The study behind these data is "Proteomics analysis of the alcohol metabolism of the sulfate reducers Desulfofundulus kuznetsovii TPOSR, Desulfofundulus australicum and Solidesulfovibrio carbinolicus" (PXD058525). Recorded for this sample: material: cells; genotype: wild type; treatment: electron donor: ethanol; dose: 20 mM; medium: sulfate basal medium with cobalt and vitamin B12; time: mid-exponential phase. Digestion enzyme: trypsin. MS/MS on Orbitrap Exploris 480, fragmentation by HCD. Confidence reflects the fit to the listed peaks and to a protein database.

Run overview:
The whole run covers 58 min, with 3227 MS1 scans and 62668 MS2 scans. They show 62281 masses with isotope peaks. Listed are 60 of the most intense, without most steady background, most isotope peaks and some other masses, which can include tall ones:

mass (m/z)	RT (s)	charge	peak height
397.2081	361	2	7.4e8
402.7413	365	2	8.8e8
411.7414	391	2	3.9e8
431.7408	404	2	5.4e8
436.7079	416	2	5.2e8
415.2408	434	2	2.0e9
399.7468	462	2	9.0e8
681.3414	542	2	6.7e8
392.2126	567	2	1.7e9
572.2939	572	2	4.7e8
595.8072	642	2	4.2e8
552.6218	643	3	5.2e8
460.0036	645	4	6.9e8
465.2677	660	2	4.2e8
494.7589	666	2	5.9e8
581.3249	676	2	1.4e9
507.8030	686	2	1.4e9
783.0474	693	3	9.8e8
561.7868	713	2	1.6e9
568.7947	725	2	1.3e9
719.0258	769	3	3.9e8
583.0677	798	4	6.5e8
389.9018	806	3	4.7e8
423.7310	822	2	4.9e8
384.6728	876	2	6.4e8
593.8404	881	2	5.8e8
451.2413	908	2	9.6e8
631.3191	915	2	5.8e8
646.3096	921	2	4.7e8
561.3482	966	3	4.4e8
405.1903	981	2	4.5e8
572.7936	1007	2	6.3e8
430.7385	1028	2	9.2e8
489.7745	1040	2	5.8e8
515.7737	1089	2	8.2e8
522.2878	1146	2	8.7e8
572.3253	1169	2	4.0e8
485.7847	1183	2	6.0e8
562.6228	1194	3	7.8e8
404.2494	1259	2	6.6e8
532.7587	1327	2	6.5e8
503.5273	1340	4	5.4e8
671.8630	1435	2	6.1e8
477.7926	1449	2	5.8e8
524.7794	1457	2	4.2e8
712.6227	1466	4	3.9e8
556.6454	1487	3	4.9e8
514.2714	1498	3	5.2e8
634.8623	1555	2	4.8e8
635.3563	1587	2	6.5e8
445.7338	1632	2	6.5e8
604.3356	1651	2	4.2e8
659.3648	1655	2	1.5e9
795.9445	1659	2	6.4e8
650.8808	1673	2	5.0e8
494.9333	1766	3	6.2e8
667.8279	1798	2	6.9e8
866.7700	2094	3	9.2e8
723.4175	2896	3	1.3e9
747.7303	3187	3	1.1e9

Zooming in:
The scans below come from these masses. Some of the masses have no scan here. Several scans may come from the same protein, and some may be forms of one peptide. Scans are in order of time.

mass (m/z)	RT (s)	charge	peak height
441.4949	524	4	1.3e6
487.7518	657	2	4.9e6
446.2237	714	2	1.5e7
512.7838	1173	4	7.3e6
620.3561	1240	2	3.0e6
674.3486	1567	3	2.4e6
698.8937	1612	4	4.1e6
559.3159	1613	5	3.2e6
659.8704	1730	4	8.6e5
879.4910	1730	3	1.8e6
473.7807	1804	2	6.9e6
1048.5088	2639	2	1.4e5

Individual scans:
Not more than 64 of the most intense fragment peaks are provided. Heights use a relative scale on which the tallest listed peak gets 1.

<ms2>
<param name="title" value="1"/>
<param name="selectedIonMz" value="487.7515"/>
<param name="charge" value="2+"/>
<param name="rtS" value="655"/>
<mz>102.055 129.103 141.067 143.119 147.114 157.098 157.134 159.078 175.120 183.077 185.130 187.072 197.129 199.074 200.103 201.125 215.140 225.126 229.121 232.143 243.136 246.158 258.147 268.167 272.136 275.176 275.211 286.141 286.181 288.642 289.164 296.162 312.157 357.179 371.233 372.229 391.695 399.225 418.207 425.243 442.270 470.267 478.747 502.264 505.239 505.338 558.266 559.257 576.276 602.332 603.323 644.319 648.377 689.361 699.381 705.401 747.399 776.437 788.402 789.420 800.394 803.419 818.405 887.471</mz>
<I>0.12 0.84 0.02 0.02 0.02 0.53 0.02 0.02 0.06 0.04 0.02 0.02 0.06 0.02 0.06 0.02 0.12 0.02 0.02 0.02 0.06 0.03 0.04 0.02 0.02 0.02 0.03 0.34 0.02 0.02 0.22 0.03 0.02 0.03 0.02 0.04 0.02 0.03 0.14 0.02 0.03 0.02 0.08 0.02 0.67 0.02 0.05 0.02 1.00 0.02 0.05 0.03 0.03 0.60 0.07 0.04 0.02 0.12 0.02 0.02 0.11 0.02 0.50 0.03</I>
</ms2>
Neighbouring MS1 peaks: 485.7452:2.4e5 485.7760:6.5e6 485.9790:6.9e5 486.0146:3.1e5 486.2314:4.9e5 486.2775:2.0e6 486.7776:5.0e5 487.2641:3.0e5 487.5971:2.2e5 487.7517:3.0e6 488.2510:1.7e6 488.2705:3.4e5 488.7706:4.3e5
Assignment: GVELASEGGR
P(correct): 99%
Not ruled out: none found
Source protein: Phosphomethylpyrimidine synthase (C3Y92_06490, A0A4P6HJ78, Solidesulfovibrio carbinolicus)
Marked peaks:
175.120  y1
232.143  y2
289.164  y3
418.207  y4
505.239  y5
576.276  y6
288.642  y6^2+
689.361  y7
818.405  y8
157.098  b2
286.141  b3
399.225  b4
470.267  b5
272.136  y3-NH3
558.266  y6-H2O
129.103  a2
258.147  a3
371.233  a4
442.270  a5
478.747  precursor-H2O^2+
141.067  int. AS-H2O
157.134  int. LA-CO
159.078  int. AS
185.130  int. LA
187.072  int. EG
201.125  int. VE-CO
215.140  int. EL-CO
225.126  int. EL-H2O
229.121  int. VE
243.136  int. EL
102.055  imm. E

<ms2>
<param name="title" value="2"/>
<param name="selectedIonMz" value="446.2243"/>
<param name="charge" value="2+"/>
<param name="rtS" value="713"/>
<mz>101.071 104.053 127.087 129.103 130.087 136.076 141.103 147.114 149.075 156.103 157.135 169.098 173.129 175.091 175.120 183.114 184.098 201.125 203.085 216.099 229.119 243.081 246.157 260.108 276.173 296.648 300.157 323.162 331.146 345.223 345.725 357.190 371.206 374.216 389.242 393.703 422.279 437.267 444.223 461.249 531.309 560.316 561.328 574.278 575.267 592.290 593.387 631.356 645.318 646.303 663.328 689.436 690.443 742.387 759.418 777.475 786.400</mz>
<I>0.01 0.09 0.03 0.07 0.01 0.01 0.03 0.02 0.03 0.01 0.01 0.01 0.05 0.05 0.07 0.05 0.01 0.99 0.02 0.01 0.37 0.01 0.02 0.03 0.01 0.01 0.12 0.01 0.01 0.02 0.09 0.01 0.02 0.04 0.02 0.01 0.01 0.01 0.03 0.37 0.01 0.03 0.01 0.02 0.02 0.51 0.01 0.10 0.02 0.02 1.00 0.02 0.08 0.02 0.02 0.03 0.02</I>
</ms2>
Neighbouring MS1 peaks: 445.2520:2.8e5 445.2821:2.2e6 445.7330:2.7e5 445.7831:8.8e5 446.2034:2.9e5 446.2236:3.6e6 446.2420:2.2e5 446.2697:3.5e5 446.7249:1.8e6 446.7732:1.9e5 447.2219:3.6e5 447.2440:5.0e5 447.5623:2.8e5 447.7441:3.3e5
Assignment: DLAMSQAR
P(correct): 99%
Not ruled out: none found
Source protein: Phosphomethylpyrimidine synthase (C3Y92_06490, A0A4P6HJ78, Solidesulfovibrio carbinolicus)
Marked peaks:
175.120  y1
246.157  y2
374.216  y3
461.249  y4
592.290  y5
296.648  y5^2+
663.328  y6
229.119  b2
300.157  b3
357.190  y3-NH3
444.223  y4-NH3
574.278  y5-H2O
575.267  y5-NH3
645.318  y6-H2O
646.303  y6-NH3
323.162  y6-H2O^2+
201.125  a2
175.091  int. AM-CO
203.085  int. AM
216.099  int. SQ
101.071  imm. Q
104.053  imm. M

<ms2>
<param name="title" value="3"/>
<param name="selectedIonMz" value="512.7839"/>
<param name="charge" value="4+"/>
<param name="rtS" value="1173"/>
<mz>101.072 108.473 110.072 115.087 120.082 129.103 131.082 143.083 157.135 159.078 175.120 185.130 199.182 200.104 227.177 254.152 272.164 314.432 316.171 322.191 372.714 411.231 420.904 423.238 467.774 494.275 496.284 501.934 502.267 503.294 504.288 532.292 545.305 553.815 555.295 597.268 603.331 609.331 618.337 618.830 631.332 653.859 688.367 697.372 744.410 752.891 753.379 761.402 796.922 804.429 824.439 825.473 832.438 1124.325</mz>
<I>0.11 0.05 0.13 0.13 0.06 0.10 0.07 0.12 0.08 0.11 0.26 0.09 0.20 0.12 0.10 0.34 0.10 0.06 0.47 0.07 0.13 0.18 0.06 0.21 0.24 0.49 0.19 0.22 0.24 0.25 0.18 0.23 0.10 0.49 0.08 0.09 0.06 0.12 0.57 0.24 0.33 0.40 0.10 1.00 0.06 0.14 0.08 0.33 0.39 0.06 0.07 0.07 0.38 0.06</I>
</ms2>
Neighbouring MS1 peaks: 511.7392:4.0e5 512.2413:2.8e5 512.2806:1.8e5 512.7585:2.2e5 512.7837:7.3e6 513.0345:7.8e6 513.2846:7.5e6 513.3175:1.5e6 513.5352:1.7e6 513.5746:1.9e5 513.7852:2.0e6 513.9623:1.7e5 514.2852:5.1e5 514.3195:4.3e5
Assignment: ASLIAAQSAETALGRPHAAGR
P(correct): 99%
Not ruled out: none found
Source protein: Phosphomethylpyrimidine synthase (C3Y92_06490, A0A4P6HJ78, Solidesulfovibrio carbinolicus)
Marked peaks:
175.120  y1
411.231  y8^2+
467.774  y9^2+
503.294  y10^2+
553.815  y11^2+
618.337  y12^2+
653.859  y13^2+
697.372  y14^2+
761.402  y15^2+
796.922  y16^2+
832.438  y17^2+
555.295  y17^3+
159.078  b2
272.164  b3
804.429  y8-NH3
545.305  y11-NH3^2+
609.331  y12-H2O^2+
688.367  y14-H2O^2+
752.891  y15-NH3^2+
254.152  b3-H2O
131.082  a2
115.087  int. AA-CO
143.083  int. AA
157.135  int. IA-CO
185.130  int. IA
199.182  int. LI-CO
200.104  int. AQ
227.177  int. LI
101.072  imm. Q
110.072  imm. H

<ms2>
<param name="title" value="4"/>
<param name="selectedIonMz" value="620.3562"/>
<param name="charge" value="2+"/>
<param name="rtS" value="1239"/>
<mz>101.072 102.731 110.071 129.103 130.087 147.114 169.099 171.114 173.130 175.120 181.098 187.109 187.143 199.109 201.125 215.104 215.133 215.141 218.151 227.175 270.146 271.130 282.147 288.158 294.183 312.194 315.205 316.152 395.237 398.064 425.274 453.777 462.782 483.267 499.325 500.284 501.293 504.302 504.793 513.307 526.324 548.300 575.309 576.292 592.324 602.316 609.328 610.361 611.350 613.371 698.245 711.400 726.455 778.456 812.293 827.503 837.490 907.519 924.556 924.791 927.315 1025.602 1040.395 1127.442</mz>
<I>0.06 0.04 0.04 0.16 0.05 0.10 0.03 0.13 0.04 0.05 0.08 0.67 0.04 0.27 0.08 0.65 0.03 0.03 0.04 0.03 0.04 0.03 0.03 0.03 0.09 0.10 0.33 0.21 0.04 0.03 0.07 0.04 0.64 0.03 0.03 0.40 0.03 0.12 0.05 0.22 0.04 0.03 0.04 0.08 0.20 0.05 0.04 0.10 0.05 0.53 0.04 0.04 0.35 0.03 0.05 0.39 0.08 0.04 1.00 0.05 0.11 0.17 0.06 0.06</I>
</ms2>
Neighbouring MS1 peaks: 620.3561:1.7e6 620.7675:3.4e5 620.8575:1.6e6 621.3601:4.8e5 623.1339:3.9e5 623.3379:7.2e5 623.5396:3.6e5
Assignment: DVTPTIIGQPAK
P(correct): 99%
Not ruled out: none found
Source protein: Phosphomethylpyrimidine synthase (C3Y92_06490, A0A4P6HJ78, Solidesulfovibrio carbinolicus)
Marked peaks:
147.114  y1
218.151  y2
315.205  y3
500.284  y5
613.371  y6
726.455  y7
827.503  y8
924.556  y9
462.782  y9^2+
1025.602  y10
513.307  y10^2+
215.104  b2
316.152  b3
129.103  y1-H2O
130.087  y1-NH3
201.125  y2-NH3
453.777  y9-H2O^2+
504.302  y10-H2O^2+
504.793  y10-NH3^2+
609.328  b6-H2O
187.109  a2
288.158  a3
611.350  precursor-H2O^2+
169.099  int. PA
171.114  int. IG
181.098  int. TP-H2O
187.143  int. TI-CO
199.109  int. TP
215.141  int. TI
227.175  int. II
294.183  int. PTI-H2O
312.194  int. PTI
610.361  int. PTIIGQ
101.072  imm. Q

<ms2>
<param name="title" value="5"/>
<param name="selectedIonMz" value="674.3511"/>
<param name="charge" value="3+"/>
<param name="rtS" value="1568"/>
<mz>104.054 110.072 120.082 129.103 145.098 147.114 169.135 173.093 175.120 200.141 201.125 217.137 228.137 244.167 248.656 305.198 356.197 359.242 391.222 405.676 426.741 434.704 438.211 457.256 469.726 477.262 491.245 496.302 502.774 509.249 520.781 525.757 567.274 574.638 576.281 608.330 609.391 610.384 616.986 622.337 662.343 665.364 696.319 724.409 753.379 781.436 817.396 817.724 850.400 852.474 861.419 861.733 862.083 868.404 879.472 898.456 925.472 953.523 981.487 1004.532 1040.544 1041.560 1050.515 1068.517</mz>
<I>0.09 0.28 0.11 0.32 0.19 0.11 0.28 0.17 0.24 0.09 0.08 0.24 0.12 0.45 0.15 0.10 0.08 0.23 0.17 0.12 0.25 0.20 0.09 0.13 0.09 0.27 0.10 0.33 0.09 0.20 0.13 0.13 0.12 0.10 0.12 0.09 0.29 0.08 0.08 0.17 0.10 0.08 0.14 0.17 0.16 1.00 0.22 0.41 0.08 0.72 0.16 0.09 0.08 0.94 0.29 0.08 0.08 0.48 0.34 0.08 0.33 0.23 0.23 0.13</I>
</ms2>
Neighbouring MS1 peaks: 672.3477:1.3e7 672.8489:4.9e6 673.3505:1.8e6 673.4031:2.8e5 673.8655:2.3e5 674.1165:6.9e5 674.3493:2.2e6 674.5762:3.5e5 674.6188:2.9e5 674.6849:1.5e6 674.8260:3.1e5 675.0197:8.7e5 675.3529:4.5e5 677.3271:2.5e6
Assignment: TAGAHALMDLSTAGDLHAIR
P(correct): 99%
Not ruled out: none found
Source protein: Phosphomethylpyrimidine synthase (C3Y92_06490, A0A4P6HJ78, Solidesulfovibrio carbinolicus)
Marked peaks:
175.120  y1
359.242  y3
496.302  y4
248.656  y4^2+
609.391  y5
305.198  y5^2+
724.409  y6
781.436  y7
391.222  y7^2+
852.474  y8
426.741  y8^2+
953.523  y9
477.262  y9^2+
1040.544  y10
520.781  y10^2+
616.986  y18^3+
173.093  b2
438.211  b5
509.249  b6
622.337  b7
753.379  b8
868.404  b9
434.704  b9^2+
981.487  b10
491.245  b10^2+
1068.517  b11
850.400  b9-H2O
1050.515  b11-H2O
525.757  b11-H2O^2+
576.281  b12-H2O^2+
145.098  a2
201.125  int. LS
104.054  imm. M
110.072  imm. H

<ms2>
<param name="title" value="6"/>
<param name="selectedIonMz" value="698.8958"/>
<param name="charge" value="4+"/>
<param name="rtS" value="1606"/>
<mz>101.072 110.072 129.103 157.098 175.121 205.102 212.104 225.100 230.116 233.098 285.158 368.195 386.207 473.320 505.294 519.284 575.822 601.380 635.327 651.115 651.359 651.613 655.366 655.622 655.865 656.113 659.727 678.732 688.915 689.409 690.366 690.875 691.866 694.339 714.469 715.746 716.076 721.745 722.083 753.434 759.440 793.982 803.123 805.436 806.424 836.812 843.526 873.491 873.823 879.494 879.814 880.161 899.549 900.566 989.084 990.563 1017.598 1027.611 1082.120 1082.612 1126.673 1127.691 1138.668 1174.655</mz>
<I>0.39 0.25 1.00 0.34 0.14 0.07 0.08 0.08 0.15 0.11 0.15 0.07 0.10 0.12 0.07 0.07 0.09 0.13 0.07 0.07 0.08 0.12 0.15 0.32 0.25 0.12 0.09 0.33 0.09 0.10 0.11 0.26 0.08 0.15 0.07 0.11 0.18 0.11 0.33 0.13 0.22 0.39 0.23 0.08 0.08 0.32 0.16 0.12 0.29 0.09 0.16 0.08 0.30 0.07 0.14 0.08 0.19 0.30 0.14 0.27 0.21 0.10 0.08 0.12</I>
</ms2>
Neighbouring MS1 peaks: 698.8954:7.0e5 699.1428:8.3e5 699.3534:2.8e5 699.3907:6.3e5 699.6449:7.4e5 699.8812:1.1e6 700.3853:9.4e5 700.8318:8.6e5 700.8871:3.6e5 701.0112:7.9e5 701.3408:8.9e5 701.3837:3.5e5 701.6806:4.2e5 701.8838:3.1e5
Assignment: GVQTMIEGPGHVPLHLVQGQIQGIKR
P(correct): 99%
Not ruled out: none found
Source protein: Phosphomethylpyrimidine synthase (C3Y92_06490, A0A4P6HJ78, Solidesulfovibrio carbinolicus)
Marked peaks:
175.121  y1
473.320  y4
601.380  y5
714.469  y6
899.549  y8
1027.611  y9
1126.673  y10
688.915  y12^2+
793.982  y14^2+
843.526  y15^2+
989.084  y18^2+
659.727  y18^3+
1017.598  y19^2+
678.732  y19^3+
1082.120  y20^2+
721.745  y20^3+
1138.668  y21^2+
759.440  y21^3+
803.123  y22^3+
836.812  y23^3+
879.494  y24^3+
157.098  b2
285.158  b3
386.207  b4
873.491  b25^3+
368.195  b4-H2O
129.103  a2
205.102  int. TM-CO
212.104  int. GPG
230.116  int. QT
233.098  int. TM
101.072  imm. Q
110.072  imm. H
873.823  b25^3+ M+1
1082.612  y20^2+ M+1

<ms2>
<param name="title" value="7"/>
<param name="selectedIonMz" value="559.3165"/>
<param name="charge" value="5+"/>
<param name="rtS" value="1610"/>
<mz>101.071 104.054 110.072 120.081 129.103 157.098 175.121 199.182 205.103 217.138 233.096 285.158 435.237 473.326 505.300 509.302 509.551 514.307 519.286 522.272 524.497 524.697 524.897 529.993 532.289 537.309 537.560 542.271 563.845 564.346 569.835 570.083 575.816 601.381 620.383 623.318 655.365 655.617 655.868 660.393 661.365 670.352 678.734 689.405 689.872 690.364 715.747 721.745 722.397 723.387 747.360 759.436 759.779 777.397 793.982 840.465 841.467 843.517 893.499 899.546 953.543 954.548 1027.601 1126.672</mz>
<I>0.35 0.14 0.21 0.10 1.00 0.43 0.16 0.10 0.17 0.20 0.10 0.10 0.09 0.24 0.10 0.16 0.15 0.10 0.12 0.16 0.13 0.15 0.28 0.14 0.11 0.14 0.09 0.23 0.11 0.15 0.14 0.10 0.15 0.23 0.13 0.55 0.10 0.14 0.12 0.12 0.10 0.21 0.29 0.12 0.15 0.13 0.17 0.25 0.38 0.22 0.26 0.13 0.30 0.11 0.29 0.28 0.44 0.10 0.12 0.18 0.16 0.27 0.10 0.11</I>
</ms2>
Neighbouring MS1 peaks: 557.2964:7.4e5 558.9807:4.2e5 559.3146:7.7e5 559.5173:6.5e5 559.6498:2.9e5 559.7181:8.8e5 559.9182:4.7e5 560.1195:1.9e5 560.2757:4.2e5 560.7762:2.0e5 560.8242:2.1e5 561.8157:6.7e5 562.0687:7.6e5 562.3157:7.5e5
The same neutral mass as scan 6, at another charge and at about the same time. Recurring here: that scan's y8, y9, y10, y14^2+, y15^2+, y19^3+, y20^3+ and y21^3+.
Assignment: GVQTMIEGPGHVPLHLVQGQIQGIKR
P(correct): 99%
Not ruled out: none found
Source protein: Phosphomethylpyrimidine synthase (C3Y92_06490, A0A4P6HJ78, Solidesulfovibrio carbinolicus)
Marked peaks:
175.121  y1
473.326  y4
601.381  y5
899.546  y8
1027.601  y9
514.307  y9^2+
1126.672  y10
563.845  y10^2+
620.383  y11^2+
793.982  y14^2+
843.517  y15^2+
678.734  y19^3+
721.745  y20^3+
759.436  y21^3+
157.098  b2
285.158  b3
777.397  b15^2+
129.103  a2
101.071  imm. Q
104.054  imm. M
110.072  imm. H
564.346  y10^2+ M+1
Likely interfering peptide: RLAAEELGLVTSPYR, charge 3, m/z 558.98; its peaks: y3 435.237, y4 522.272, y5 623.318, b6 670.352, b8 840.465, b9 953.543

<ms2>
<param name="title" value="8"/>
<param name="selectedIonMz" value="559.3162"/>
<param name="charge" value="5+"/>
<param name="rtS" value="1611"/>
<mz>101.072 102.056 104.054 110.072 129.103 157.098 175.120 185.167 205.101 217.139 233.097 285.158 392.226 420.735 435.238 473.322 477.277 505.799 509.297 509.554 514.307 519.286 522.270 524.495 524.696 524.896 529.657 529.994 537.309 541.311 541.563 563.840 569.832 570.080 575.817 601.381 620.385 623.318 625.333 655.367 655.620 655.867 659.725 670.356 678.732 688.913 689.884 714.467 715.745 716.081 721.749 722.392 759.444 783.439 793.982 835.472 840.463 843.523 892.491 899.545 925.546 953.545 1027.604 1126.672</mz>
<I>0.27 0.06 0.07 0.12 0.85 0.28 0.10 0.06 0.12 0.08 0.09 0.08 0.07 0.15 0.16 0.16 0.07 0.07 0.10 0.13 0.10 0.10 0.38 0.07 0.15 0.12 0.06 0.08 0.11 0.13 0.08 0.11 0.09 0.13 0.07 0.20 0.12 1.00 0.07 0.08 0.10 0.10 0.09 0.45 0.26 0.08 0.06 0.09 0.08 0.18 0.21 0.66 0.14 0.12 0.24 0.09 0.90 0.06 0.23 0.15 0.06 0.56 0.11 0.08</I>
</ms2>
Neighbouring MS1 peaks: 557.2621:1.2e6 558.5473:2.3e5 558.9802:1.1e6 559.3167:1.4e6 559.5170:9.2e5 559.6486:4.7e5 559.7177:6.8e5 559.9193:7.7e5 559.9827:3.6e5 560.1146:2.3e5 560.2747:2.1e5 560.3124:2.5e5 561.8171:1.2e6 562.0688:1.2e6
The same precursor as scan 7 and at about the same time. The peaks in common include that scan's y10, y10^2+, y11^2+, y14^2+, y15^2+, y19^3+, y20^3+ and y21^3+.
Assignment: GVQTMIEGPGHVPLHLVQGQIQGIKR
P(correct): 99%
Not ruled out: none found
Source protein: Phosphomethylpyrimidine synthase (C3Y92_06490, A0A4P6HJ78, Solidesulfovibrio carbinolicus)
Marked peaks:
175.120  y1
473.322  y4
601.381  y5
714.467  y6
899.545  y8
1027.604  y9
514.307  y9^2+
1126.672  y10
563.840  y10^2+
620.385  y11^2+
688.913  y12^2+
793.982  y14^2+
529.657  y14^3+
843.523  y15^2+
659.725  y18^3+
678.732  y19^3+
721.749  y20^3+
759.444  y21^3+
157.098  b2
285.158  b3
505.799  y9-NH3^2+
129.103  a2
101.072  imm. Q
102.056  imm. E
104.054  imm. M
110.072  imm. H
529.994  y14^3+ M+1
Likely interfering peptide: RLAAEELGLVTSPYR, charge 3, m/z 558.98; its peaks: y3 435.238, y4 522.270, b5 541.311, y5 623.318, b6 670.356, b7 783.439, y7 835.472, b8 840.463, y8 892.491, b9 953.545

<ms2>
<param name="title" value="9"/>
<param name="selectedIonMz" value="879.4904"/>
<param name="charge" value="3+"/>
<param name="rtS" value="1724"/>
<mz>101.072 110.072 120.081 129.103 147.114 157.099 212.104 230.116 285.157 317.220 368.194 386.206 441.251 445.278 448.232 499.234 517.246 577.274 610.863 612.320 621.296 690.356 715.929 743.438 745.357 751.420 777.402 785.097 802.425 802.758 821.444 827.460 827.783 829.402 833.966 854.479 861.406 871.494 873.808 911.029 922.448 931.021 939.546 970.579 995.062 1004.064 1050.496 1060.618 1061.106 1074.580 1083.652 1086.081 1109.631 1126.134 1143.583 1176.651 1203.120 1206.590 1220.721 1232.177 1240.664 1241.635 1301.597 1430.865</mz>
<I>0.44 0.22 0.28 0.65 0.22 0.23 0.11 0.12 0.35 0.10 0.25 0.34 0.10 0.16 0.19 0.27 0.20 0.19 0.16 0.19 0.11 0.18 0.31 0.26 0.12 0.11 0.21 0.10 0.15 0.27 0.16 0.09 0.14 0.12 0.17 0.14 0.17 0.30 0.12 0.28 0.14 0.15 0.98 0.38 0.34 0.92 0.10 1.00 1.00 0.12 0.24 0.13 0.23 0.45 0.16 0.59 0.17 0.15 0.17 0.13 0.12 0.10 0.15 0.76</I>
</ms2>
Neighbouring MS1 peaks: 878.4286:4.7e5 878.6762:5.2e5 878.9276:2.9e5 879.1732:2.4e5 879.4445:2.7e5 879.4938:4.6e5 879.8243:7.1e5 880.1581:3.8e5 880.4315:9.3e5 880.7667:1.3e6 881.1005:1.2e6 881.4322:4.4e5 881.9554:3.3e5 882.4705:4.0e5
Against scan 8, this peptide measures about 156.10 Da lighter. The peaks in common include scan 8's b2 and b3. Shifted by that mass: that scan's y4 to 317.220 (y3 here), y5 to 445.278 (y4 here), y8 to 743.438 (y7 here), y9 to 871.494 (y8 here), y10 to 970.579 (y9 here).
Assignment: GVQTMIEGPGHVPLHLVQGQIQGIK
P(correct): 99%
Not ruled out: none found
Source protein: Phosphomethylpyrimidine synthase (C3Y92_06490, A0A4P6HJ78, Solidesulfovibrio carbinolicus)
Marked peaks:
147.114  y1
317.220  y3
445.278  y4
743.438  y7
871.494  y8
970.579  y9
1083.652  y10
1220.721  y11
610.863  y11^2+
1430.865  y13
715.929  y13^2+
911.029  y17^2+
939.546  y18^2+
1004.064  y19^2+
1060.618  y20^2+
1126.134  y21^2+
1176.651  y22^2+
1240.664  y23^2+
827.460  y23^3+
157.099  b2
285.157  b3
386.206  b4
517.246  b5
1206.590  b12
777.402  b15^2+
854.479  y8-NH3
931.021  y18-NH3^2+
995.062  y19-H2O^2+
1232.177  y23-NH3^2+
368.194  b4-H2O
499.234  b5-H2O
612.320  b6-H2O
129.103  a2
873.808  precursor-NH3^3+
212.104  int. GPG
230.116  int. QT
101.072  imm. Q
110.072  imm. H

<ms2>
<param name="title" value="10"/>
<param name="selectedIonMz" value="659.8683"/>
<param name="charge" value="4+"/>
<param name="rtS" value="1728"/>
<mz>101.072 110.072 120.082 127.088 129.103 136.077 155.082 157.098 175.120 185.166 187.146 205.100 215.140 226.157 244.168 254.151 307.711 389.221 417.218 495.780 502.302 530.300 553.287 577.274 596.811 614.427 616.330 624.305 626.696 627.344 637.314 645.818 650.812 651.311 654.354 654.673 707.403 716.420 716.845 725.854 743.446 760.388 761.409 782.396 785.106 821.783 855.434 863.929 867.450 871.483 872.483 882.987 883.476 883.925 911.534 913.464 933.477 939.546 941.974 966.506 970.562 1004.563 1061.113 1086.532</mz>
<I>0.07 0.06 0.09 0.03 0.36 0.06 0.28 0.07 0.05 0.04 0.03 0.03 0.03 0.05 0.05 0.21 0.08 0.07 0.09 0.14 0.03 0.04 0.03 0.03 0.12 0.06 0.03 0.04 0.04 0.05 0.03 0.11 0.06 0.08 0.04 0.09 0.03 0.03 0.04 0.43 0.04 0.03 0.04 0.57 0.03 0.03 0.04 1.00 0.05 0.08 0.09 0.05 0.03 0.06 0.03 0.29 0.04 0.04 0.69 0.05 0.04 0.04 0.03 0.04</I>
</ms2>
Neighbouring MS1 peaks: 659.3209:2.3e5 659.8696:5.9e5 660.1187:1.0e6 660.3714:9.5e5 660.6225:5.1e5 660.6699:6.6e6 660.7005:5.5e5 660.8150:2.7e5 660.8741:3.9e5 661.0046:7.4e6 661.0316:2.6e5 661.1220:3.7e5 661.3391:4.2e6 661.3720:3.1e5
Same neutral mass as scan 9, in a different charge state and at about the same time. The peaks in common include that scan's b2, y7, y8, y9 and y18^2+.
Assignment: GVQTMIEGPGHVPLHLVQGQIQGIK
P(correct): 90%
Not ruled out: none found
Source protein: Phosphomethylpyrimidine synthase (C3Y92_06490, A0A4P6HJ78, Solidesulfovibrio carbinolicus)
Marked peaks:
743.446  y7
871.483  y8
970.562  y9
939.546  y18^2+
626.696  y18^3+
707.403  y20^3+
157.098  b2
883.476  b17^2+
129.103  a2
101.072  imm. Q
110.072  imm. H

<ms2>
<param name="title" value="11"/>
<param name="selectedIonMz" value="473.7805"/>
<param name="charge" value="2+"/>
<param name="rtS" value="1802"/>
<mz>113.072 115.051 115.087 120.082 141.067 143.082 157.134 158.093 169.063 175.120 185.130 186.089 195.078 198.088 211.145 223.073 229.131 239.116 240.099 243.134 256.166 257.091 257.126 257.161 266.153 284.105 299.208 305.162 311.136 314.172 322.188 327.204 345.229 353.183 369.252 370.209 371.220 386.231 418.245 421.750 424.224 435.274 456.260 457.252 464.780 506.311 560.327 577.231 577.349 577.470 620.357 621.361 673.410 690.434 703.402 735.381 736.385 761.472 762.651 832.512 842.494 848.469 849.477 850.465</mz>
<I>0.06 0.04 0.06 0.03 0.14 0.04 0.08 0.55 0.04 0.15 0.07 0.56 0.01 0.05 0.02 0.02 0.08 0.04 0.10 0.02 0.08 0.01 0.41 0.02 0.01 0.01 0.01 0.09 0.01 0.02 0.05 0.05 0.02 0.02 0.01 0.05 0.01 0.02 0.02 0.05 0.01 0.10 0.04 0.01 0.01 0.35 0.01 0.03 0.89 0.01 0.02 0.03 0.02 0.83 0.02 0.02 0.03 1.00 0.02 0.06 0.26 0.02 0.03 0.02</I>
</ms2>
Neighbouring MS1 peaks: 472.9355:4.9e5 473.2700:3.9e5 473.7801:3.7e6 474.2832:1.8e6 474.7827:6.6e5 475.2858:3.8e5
Assignment: NAALAAIFR
P(correct): 99%
Not ruled out: none found
Source protein: Phosphomethylpyrimidine synthase (C3Y92_06490, A0A4P6HJ78, Solidesulfovibrio carbinolicus)
Marked peaks:
175.120  y1
322.188  y2
435.274  y3
506.311  y4
577.349  y5
690.434  y6
761.472  y7
832.512  y8
186.089  b2
257.126  b3
370.209  b4
305.162  y2-NH3
418.245  y3-NH3
560.327  y5-NH3
673.410  y6-NH3
169.063  b2-NH3
239.116  b3-H2O
240.099  b3-NH3
353.183  b4-NH3
424.224  b5-NH3
158.093  a2
229.131  a3
157.134  int. AL-CO
185.130  int. AL
327.204  int. AALA
369.252  int. LAAI
120.082  imm. F
Likely interfering peptide: AALEALLDYGRPK, charge 3, m/z 472.93; its peaks: b2 143.082, b3 256.166, y5 620.357, y6 735.381, y7 848.469

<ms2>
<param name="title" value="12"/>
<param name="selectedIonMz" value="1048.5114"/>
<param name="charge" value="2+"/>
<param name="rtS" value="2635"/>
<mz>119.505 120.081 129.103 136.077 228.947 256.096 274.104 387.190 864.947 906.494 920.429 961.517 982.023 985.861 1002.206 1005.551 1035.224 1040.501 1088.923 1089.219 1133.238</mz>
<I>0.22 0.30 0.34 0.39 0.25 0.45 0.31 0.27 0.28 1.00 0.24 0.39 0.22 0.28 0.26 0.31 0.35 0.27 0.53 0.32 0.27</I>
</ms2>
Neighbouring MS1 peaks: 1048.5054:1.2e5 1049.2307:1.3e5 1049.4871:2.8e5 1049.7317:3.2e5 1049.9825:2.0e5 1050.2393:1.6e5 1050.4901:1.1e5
Assignment: no confident match

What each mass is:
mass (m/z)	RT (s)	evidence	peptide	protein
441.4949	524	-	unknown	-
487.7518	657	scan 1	GVELASEGGR	Phosphomethylpyrimidine synthase (A0A4P6HJ78)
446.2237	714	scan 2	DLAMSQAR	Phosphomethylpyrimidine synthase (A0A4P6HJ78)
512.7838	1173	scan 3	ASLIAAQSAETALGRPHAAGR	Phosphomethylpyrimidine synthase (A0A4P6HJ78)
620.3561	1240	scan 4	DVTPTIIGQPAK	Phosphomethylpyrimidine synthase (A0A4P6HJ78)
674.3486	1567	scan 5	TAGAHALMDLSTAGDLHAIR	Phosphomethylpyrimidine synthase (A0A4P6HJ78)
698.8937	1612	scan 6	GVQTMIEGPGHVPLHLVQGQIQGIKR	Phosphomethylpyrimidine synthase (A0A4P6HJ78)
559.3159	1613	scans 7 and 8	GVQTMIEGPGHVPLHLVQGQIQGIKR	Phosphomethylpyrimidine synthase (A0A4P6HJ78)
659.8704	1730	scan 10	GVQTMIEGPGHVPLHLVQGQIQGIK	Phosphomethylpyrimidine synthase (A0A4P6HJ78)
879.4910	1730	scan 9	GVQTMIEGPGHVPLHLVQGQIQGIK	Phosphomethylpyrimidine synthase (A0A4P6HJ78)
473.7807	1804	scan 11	NAALAAIFR	Phosphomethylpyrimidine synthase (A0A4P6HJ78)
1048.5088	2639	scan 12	unknown	-

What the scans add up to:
- Scans 1, 2, 3, 4, 5, 6, 7, 8, 9, 10 and 11: 8 peptides of Phosphomethylpyrimidine synthase (C3Y92_06490, A0A4P6HJ78, Solidesulfovibrio carbinolicus). These scans cover residues 7-15, 51-62, 90-109, 172-181, 261-286 and 350-378 of its 437 residues.